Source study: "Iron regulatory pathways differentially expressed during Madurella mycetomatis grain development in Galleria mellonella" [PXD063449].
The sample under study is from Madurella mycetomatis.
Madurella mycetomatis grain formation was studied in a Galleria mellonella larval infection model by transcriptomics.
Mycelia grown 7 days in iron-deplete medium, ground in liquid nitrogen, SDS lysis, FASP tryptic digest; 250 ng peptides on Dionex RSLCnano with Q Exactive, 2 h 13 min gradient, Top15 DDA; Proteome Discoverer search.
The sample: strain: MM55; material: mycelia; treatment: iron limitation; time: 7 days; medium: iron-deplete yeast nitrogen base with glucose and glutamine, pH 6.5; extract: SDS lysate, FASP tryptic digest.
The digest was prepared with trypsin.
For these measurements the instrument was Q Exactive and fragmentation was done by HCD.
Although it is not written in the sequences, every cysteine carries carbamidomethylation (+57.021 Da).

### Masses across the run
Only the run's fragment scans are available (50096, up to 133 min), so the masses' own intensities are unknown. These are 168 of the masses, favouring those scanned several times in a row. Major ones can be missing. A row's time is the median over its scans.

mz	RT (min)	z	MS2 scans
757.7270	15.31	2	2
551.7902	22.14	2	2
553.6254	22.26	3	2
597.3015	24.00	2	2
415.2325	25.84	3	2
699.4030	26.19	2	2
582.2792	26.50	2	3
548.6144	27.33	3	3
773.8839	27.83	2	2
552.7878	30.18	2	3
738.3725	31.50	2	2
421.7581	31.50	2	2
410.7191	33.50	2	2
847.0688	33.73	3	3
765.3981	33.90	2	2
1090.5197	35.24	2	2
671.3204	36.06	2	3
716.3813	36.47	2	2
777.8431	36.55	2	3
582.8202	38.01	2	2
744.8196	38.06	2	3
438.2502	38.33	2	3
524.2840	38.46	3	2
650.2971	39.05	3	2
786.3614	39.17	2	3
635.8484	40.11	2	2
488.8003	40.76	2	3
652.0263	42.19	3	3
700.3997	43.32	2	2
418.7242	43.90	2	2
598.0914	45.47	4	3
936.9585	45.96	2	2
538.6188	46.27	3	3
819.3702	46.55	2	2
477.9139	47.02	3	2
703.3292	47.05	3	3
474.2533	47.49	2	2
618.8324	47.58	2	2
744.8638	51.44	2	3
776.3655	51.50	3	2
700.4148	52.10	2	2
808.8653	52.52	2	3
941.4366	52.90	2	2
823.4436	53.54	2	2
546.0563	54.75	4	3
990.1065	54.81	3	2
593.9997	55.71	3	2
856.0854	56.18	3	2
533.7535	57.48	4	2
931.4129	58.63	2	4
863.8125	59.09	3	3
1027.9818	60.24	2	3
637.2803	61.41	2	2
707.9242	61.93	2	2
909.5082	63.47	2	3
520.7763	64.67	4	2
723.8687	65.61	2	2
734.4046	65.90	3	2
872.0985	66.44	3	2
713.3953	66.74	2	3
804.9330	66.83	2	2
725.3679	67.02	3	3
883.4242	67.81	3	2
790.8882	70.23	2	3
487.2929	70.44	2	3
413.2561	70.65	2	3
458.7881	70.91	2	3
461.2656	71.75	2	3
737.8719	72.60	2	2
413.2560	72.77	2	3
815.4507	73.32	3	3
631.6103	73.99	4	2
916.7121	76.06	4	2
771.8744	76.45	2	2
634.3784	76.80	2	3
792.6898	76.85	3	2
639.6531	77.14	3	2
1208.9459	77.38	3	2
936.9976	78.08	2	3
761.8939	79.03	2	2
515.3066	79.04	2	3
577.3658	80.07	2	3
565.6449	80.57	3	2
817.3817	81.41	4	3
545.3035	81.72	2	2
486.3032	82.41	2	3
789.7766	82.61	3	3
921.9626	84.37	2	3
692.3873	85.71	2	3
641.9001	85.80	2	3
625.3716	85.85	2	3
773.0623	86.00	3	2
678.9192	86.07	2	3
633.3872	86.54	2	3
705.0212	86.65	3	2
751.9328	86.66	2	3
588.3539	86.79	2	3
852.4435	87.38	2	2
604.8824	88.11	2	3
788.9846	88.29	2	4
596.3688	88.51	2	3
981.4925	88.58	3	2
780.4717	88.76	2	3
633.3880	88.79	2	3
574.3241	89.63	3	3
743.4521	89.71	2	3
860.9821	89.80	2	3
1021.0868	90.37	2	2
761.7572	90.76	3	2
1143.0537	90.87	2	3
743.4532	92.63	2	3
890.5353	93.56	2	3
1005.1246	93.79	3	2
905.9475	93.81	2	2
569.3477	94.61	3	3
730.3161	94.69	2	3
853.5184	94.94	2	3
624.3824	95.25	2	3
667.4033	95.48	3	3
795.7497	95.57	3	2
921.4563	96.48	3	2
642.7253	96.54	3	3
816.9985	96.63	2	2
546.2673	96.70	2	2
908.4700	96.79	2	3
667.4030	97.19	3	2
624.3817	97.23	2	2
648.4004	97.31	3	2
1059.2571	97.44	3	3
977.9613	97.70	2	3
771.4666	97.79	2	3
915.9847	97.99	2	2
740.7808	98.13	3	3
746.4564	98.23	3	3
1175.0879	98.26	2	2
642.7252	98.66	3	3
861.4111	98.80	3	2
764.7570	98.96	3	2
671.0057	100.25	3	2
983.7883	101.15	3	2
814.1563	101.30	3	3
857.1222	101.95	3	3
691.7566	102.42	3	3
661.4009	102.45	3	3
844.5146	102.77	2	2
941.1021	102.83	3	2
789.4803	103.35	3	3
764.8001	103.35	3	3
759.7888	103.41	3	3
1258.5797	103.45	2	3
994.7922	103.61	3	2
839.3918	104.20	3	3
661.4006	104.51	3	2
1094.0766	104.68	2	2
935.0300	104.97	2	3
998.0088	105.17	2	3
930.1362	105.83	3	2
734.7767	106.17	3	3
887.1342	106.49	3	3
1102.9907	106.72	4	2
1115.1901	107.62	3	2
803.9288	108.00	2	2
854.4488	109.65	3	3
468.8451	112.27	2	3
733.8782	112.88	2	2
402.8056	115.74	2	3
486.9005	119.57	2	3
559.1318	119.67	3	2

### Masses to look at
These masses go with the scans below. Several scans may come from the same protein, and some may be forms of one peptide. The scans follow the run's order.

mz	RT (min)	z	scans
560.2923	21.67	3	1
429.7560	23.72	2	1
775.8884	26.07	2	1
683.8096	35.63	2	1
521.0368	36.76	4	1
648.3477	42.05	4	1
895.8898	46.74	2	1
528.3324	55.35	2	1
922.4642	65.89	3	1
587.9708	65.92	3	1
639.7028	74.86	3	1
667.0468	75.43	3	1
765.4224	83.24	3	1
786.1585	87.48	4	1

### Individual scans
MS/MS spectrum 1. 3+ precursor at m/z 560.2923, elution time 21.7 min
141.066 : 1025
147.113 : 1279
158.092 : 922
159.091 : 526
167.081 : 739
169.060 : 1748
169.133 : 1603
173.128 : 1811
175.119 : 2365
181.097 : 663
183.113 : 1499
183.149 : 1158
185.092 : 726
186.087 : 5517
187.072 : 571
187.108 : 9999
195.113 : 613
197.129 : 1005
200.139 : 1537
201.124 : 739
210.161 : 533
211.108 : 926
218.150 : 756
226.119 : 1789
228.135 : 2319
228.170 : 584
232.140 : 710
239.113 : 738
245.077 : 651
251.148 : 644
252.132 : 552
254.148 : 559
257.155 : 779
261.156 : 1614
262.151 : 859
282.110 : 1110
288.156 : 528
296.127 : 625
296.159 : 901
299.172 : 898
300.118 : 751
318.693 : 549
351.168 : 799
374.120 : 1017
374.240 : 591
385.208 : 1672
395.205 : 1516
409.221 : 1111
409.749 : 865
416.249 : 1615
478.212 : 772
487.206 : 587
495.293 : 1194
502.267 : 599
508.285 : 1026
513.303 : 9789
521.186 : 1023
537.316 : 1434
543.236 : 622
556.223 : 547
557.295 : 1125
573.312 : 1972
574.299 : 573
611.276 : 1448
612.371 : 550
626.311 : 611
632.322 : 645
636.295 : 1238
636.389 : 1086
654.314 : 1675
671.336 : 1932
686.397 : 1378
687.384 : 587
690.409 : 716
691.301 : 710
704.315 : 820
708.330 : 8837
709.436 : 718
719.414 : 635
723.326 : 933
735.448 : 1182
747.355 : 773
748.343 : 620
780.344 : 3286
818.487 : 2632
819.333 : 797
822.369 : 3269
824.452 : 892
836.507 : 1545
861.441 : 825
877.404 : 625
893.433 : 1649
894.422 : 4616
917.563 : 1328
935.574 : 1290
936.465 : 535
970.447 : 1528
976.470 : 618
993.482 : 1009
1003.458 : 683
Interpreted peaks:
y1: 147.113
y2-H2O: 200.139
y2-NH3: 201.124
y2: 218.150
y5++: 257.155
y4: 416.249
y5-H2O: 495.293
y5: 513.303
b5: 557.295
y6: 612.371
y12++: 626.311
b6-NH3: 654.314
b6: 671.336
y8: 824.452
b9: 970.447
Peptide matches:
1) KLGEENPSDPVPPTAK (confidence 0.99)

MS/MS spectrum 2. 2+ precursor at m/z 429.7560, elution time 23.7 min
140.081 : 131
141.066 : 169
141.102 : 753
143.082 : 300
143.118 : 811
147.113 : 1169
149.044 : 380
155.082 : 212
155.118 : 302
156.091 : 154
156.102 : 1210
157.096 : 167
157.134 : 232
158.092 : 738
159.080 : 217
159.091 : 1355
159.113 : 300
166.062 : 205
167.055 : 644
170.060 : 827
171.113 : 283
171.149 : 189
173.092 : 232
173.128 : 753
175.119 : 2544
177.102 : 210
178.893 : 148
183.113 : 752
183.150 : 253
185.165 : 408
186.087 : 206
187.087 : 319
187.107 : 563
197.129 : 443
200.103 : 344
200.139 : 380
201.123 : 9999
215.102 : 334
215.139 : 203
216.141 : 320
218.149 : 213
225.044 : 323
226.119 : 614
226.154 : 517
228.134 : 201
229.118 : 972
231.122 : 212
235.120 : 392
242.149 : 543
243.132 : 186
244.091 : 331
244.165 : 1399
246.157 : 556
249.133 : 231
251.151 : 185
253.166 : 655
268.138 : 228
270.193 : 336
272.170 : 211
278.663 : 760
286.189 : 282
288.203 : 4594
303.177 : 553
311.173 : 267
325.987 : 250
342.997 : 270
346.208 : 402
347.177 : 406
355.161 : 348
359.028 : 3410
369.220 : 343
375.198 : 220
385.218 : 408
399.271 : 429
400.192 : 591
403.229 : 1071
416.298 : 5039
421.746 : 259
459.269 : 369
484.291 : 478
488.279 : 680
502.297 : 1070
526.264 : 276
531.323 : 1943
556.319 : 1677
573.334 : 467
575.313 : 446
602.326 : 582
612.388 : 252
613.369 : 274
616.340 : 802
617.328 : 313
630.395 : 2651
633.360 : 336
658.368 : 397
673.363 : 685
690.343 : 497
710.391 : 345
Interpreted peaks: nothing assigned
Peptide matches: no peptide assigned

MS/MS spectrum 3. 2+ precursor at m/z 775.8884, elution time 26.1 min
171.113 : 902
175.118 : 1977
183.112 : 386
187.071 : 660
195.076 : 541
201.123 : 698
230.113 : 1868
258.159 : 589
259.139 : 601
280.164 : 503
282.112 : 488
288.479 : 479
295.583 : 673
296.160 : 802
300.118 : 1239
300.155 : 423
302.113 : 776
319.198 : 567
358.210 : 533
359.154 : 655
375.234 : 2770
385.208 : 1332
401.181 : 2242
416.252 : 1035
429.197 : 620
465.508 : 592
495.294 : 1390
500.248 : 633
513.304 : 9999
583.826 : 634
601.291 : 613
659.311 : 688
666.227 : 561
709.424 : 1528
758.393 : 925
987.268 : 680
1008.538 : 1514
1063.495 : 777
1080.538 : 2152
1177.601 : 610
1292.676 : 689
Against scan 1, the neutral mass is about 128.09 Da lighter. The peaks in common include that scan's y4 and y5. Shifted by that mass: that scan's b5 to 429.197 (b4 here).
Interpreted peaks:
b2: 171.113
y2-NH3: 201.123
internal PPT: 296.160
internal PSD: 300.118
b3: 300.155
y3: 319.198
y4: 416.252
b4: 429.197
y5-H2O: 495.294
y5: 513.304
y7: 709.424
y10: 1008.538
Peptide matches:
1) LGEENPSDPVPPTAK (confidence 0.99)

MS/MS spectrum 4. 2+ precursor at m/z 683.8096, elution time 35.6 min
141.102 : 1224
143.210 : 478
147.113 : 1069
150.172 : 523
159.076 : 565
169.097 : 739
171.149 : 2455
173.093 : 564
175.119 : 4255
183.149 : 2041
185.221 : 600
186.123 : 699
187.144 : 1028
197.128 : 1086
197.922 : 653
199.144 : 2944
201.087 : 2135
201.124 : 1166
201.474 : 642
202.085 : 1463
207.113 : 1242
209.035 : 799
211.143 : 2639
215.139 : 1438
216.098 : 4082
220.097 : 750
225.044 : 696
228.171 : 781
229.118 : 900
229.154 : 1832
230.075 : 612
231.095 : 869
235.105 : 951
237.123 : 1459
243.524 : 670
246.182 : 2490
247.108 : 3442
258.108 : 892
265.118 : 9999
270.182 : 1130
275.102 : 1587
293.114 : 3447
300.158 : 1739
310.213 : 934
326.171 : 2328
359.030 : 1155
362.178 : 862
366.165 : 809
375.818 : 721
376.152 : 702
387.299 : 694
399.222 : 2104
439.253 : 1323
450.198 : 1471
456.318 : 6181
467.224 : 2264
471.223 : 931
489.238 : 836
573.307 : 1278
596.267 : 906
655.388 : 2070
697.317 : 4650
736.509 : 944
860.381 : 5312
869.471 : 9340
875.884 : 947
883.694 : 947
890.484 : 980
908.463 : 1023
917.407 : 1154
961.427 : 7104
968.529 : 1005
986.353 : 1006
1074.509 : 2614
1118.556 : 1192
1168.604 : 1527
Interpreted peaks:
y1: 175.119
a2: 265.118
b2-H2O: 275.102
b2: 293.114
internal TYT: 366.165
y3-NH3: 450.198
y3: 467.224
b4-H2O: 489.238
y4: 596.267
y5: 697.317
y6: 860.381
y7: 961.427
y8: 1074.509
Peptide matches:
1) EYITYTEYER (confidence 0.99)

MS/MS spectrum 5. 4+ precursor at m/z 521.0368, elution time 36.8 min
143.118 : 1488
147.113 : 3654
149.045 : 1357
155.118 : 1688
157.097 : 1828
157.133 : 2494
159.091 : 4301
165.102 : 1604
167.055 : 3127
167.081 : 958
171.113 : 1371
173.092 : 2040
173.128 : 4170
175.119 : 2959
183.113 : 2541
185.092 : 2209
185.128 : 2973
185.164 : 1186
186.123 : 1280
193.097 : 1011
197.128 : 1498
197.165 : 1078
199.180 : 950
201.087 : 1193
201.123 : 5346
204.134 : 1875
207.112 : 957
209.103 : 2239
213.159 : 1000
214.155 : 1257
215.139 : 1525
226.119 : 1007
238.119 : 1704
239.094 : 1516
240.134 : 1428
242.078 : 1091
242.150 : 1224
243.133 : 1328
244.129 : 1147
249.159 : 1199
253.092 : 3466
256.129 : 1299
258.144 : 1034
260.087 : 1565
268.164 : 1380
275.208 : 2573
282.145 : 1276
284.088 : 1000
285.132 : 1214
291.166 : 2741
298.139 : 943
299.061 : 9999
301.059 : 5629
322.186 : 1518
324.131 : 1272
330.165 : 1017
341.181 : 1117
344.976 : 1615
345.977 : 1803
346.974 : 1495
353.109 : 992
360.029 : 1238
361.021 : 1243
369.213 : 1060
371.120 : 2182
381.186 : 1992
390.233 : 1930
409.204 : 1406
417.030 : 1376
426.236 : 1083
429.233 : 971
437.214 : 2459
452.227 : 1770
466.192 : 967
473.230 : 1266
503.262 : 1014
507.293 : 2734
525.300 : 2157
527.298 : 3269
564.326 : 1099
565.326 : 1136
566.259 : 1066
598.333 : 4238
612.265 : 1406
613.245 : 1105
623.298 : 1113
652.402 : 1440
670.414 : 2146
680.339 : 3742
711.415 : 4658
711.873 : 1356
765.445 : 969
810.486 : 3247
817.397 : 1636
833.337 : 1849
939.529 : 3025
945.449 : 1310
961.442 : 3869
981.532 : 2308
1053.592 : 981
Interpreted peaks:
y1: 147.113
a2: 157.133
b2: 185.128
b3-H2O: 268.164
y2: 275.208
b4-H2O: 369.213
y3: 390.233
b6-H2O: 525.300
y4: 527.298
y5: 598.333
y6: 711.415
y13-NH3++: 711.873
y7: 810.486
y8: 939.529
Peptide matches:
1) LATTVGVQGDSLEVLAHDKK (confidence 0.90)

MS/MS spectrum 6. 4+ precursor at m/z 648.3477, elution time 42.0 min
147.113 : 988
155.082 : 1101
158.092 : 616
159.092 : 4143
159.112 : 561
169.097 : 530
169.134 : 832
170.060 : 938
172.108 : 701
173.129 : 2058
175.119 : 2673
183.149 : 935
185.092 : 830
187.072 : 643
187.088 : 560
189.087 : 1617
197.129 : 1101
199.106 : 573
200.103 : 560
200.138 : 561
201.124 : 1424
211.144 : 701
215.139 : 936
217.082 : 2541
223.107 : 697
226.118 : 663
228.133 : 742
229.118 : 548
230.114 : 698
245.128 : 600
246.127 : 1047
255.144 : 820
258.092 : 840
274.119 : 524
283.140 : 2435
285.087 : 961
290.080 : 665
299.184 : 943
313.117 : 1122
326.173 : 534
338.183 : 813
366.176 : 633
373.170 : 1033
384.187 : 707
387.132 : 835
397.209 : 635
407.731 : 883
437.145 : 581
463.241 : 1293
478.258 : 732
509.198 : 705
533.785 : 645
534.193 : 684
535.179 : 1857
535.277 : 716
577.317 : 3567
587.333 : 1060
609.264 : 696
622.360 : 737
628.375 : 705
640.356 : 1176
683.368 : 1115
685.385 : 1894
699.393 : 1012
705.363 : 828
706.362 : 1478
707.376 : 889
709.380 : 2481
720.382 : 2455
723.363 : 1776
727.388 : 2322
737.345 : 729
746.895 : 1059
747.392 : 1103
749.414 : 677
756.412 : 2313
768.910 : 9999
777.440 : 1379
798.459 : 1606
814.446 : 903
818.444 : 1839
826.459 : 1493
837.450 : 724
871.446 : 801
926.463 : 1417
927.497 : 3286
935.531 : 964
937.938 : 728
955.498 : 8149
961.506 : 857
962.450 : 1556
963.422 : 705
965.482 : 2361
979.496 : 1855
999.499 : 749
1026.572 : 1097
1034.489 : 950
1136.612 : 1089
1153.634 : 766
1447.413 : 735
Interpreted peaks:
y1-NH3: 158.092
y1: 175.119
internal PGQ: 283.140
b3: 299.184
internal EVP: 326.173
internal PGQT: 384.187
internal PIEG: 397.209
y7++: 407.731
y8-H2O++: 463.241
b9++: 478.258
y10++: 577.317
b6: 640.356
y12-NH3++: 683.368
a7: 699.393
b7-H2O: 709.380
y13++: 720.382
b7: 727.388
y14++: 768.910
a8: 798.459
y7: 814.446
y15++: 818.444
b8: 826.459
y8-NH3: 926.463
b9: 955.498
y10-NH3: 1136.612
y10: 1153.634
Peptide matches:
1) AARPPFSVEVPGQTPIEGETPVRR (confidence 0.90)

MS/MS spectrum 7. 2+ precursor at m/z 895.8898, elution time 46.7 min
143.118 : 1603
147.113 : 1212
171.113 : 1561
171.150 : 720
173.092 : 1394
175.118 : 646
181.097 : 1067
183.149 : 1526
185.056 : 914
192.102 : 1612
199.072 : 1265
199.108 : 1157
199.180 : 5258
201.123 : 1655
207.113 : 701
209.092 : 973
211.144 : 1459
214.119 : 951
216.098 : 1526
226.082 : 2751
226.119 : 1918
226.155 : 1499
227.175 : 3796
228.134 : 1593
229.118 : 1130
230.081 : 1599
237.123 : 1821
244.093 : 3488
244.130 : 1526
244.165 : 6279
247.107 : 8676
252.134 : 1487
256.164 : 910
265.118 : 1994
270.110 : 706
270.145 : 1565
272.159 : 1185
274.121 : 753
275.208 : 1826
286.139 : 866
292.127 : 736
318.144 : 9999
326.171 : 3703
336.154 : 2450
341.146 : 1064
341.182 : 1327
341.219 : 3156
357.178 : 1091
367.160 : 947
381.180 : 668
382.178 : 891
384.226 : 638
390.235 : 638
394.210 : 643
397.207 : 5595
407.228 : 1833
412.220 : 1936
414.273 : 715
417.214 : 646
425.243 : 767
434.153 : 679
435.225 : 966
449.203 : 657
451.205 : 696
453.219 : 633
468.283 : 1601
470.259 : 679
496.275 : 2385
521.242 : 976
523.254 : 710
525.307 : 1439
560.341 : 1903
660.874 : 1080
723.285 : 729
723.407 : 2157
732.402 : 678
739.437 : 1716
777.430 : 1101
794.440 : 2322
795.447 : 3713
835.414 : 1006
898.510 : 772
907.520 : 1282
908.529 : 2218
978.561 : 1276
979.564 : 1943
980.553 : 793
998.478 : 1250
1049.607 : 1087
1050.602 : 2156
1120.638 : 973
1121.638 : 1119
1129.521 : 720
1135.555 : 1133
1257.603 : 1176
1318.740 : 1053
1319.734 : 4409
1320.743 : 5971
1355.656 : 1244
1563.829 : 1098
Interpreted peaks:
y1: 147.113
a2: 201.123
y2-H2O: 226.155
b2: 229.118
y2: 244.165
y4-H2O: 384.226
y9: 835.414
y10: 998.478
y11: 1129.521
Peptide matches:
1) DLCCIMYTSGSTGTPK (confidence 0.65)

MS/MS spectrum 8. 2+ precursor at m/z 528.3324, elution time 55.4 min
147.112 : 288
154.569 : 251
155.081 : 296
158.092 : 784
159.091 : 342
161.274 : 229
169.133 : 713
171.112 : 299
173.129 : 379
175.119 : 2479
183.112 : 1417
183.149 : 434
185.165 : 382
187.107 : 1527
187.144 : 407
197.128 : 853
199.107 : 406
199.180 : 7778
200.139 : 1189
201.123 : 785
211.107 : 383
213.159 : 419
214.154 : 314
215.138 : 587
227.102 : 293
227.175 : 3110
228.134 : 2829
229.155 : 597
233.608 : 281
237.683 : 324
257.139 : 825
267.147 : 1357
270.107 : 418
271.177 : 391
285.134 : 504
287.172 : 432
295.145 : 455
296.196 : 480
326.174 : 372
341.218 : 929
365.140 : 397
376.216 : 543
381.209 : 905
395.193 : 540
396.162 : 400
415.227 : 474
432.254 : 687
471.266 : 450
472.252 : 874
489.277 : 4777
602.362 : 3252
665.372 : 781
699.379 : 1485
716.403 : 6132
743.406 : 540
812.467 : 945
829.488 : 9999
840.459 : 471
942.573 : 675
Interpreted peaks:
y1-NH3: 158.092
internal LG: 171.112
y1: 175.119
a2: 199.180
internal LN-CO: 200.139
b2: 227.175
internal LN: 228.134
y2-NH3: 271.177
internal ILN: 341.218
y4-NH3: 415.227
y4: 432.254
y5-H2O: 471.266
y5-NH3: 472.252
y5: 489.277
y6: 602.362
y7-NH3: 699.379
y7: 716.403
y8-NH3: 812.467
y8: 829.488
y9: 942.573
Peptide matches:
1) LILNLGSGLR (confidence 0.99)

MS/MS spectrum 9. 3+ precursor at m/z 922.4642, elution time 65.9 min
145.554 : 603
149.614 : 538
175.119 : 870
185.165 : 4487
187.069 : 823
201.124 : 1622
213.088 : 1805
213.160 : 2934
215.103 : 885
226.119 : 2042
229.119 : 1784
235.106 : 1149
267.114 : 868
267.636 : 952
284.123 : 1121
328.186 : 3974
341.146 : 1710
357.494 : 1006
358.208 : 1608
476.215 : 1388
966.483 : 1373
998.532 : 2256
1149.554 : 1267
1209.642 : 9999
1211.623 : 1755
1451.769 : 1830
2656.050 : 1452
Interpreted peaks:
y1: 175.119
a2: 185.165
internal DA: 187.069
internal PD: 213.088
b2: 213.160
internal VD: 215.103
internal PQ: 226.119
internal YA: 235.106
internal PDA: 284.123
b3: 328.186
internal PDAG: 341.146
y16-H2O++: 966.483
y8: 998.532
y10: 1209.642
y12: 1451.769
Peptide matches:
1) LVDFPDAGYYATNKPNPQGEIWLR selected as M+1 (confidence 0.90)

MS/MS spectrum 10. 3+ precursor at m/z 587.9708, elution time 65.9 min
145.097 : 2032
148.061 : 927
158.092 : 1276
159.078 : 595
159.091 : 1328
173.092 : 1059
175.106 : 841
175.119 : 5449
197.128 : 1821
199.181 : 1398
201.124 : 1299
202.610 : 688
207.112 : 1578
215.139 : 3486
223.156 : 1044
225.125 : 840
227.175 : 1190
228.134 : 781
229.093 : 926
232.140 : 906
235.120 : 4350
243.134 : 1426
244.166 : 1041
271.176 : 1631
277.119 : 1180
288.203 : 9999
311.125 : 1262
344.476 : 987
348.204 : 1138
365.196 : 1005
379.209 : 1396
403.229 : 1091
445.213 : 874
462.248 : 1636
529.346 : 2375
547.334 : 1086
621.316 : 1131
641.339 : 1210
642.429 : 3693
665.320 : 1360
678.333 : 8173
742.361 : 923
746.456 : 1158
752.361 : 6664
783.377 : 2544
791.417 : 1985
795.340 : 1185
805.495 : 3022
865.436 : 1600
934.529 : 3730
Interpreted peaks:
y1-NH3: 158.092
b2: 159.078
y1: 175.119
y2-NH3: 271.176
y2: 288.203
internal PHI: 348.204
internal HIN: 365.196
y3: 403.229
internal PHIN: 462.248
y5: 665.320
y6: 752.361
b7: 783.377
y7: 865.436
Peptide matches:
1) ASYPHINILSFDDLR selected as M+1 (confidence 0.99)

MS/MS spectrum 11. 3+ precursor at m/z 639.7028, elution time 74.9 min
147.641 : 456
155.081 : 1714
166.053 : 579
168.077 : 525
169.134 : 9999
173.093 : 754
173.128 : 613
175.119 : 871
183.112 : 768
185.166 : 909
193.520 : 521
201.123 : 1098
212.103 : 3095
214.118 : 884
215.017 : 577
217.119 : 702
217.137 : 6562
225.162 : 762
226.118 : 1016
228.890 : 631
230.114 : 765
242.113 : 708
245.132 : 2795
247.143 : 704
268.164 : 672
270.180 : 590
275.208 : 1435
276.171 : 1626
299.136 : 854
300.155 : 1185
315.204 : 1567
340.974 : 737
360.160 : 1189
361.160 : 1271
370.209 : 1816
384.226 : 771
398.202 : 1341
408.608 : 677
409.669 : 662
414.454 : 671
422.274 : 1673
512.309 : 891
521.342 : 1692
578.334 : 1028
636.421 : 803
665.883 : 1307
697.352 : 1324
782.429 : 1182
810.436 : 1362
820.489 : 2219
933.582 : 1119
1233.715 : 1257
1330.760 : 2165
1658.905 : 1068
Interpreted peaks:
internal ATG-H2O: 212.103
a2: 217.137
internal ATG: 230.114
internal PGS: 242.113
b2: 245.132
internal GLP: 268.164
internal GVL: 270.180
y2: 275.208
internal PGSG: 299.136
internal LDA: 300.155
internal PGSGV: 398.202
y3: 422.274
y4: 521.342
y13++: 665.883
y7: 820.489
y8: 933.582
y12: 1233.715
y13: 1330.760
Peptide matches:
1) LMATGLPGSGVLDAIVFKK (confidence 0.90)

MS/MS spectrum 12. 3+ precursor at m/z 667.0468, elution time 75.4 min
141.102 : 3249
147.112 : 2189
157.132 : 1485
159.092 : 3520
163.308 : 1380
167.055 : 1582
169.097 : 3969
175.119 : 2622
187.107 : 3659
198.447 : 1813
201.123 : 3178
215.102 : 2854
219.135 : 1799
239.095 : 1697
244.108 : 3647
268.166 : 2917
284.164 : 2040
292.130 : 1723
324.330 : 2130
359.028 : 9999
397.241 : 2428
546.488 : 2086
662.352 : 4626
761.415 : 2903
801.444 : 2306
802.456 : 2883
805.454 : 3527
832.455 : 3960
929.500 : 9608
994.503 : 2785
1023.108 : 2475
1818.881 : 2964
Interpreted peaks:
y1: 147.112
Imm-W: 159.092
internal VPA: 268.166
internal PSVL: 397.241
y5: 662.352
y6: 761.415
b7: 801.444
y7: 832.455
y8: 929.500
Peptide matches:
1) EFKPSVLIGVPAVWETVK (confidence 0.90)

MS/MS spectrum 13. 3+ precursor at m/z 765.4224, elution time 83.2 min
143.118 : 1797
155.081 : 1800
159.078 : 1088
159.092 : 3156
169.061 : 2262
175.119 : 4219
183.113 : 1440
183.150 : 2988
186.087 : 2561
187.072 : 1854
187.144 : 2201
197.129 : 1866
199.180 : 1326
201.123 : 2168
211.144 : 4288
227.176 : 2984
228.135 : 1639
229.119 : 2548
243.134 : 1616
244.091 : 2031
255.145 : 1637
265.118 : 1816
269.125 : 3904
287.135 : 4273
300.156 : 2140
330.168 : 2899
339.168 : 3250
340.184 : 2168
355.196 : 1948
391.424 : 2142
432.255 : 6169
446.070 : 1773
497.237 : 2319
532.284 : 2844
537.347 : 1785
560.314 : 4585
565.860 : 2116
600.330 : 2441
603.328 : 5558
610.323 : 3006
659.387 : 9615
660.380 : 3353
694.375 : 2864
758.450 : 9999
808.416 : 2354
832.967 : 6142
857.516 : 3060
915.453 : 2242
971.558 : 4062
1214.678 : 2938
Interpreted peaks: nothing assigned
Peptide matches: no confident match

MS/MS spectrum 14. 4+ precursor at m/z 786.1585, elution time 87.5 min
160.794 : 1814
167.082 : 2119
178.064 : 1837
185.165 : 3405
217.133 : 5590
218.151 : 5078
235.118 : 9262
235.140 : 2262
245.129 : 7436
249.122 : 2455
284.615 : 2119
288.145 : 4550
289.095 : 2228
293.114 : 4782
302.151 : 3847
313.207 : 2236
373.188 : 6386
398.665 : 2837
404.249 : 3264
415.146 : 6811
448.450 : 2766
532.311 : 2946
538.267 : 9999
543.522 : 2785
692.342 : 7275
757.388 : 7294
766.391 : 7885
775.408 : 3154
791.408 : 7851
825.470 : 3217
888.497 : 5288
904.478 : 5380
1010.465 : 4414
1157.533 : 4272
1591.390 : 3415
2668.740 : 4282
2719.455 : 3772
Interpreted peaks:
y2: 218.151
b2: 235.118
b3-H2O: 288.145
internal CQ: 289.095
internal YE: 293.114
internal LVC: 373.188
y4: 404.249
internal PSDD: 415.146
y5: 532.311
y6: 692.342
b8-H2O: 757.388
b15++: 766.391
b8: 775.408
y7: 791.408
b9: 888.497
y8: 904.478
Peptide matches:
1) HPAALDGLLTKPSDDITTVYELVCQSVAK (confidence 0.90)

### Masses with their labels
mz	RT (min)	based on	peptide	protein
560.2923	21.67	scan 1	KLGEENPSDPVPPTAK	Long-chain-fatty-acid--CoA ligase 1 (A0A175W598)
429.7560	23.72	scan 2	unassigned	-
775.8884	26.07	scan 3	LGEENPSDPVPPTAK	Long-chain-fatty-acid--CoA ligase 1 (A0A175W598)
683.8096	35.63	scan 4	EYITYTEYER	Long-chain-fatty-acid--CoA ligase 1 (A0A175W598)
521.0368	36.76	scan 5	LATTVGVQGDSLEVLAHDKK	Long-chain-fatty-acid--CoA ligase 1 (A0A175W598)
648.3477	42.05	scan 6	AARPPFSVEVPGQTPIEGETPVRR	Long-chain-fatty-acid--CoA ligase 1 (A0A175W598)
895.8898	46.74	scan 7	DLCCIMYTSGSTGTPK (uncertain)	Long-chain-fatty-acid--CoA ligase 1 (A0A175W598), if the peptide is right
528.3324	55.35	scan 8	LILNLGSGLR	Long-chain-fatty-acid--CoA ligase 1 (A0A175W598)
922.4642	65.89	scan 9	LVDFPDAGYYATNKPNPQGEIWLR selected as M+1	Long-chain-fatty-acid--CoA ligase 1 (A0A175W598)
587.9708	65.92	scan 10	ASYPHINILSFDDLR selected as M+1	Long-chain-fatty-acid--CoA ligase 1 (A0A175W598)
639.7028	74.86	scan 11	LMATGLPGSGVLDAIVFKK	Long-chain-fatty-acid--CoA ligase 1 (A0A175W598)
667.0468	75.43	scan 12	EFKPSVLIGVPAVWETVK	Long-chain-fatty-acid--CoA ligase 1 (A0A175W598)
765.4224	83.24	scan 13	unassigned	-
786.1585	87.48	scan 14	HPAALDGLLTKPSDDITTVYELVCQSVAK	Long-chain-fatty-acid--CoA ligase 1 (A0A175W598)

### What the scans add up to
- Scans 1, 3, 4, 5, 6, 8, 9, 10, 11, 12 and 14: 11 peptides of Long-chain-fatty-acid--CoA ligase 1 (MMYC01_204857, A0A175W598). These scans cover residues 12-64, 110-129, 228-258, 351-368, 396-414, 485-508 and 608-627 of its 695 residues. Scan 7 may belong here too.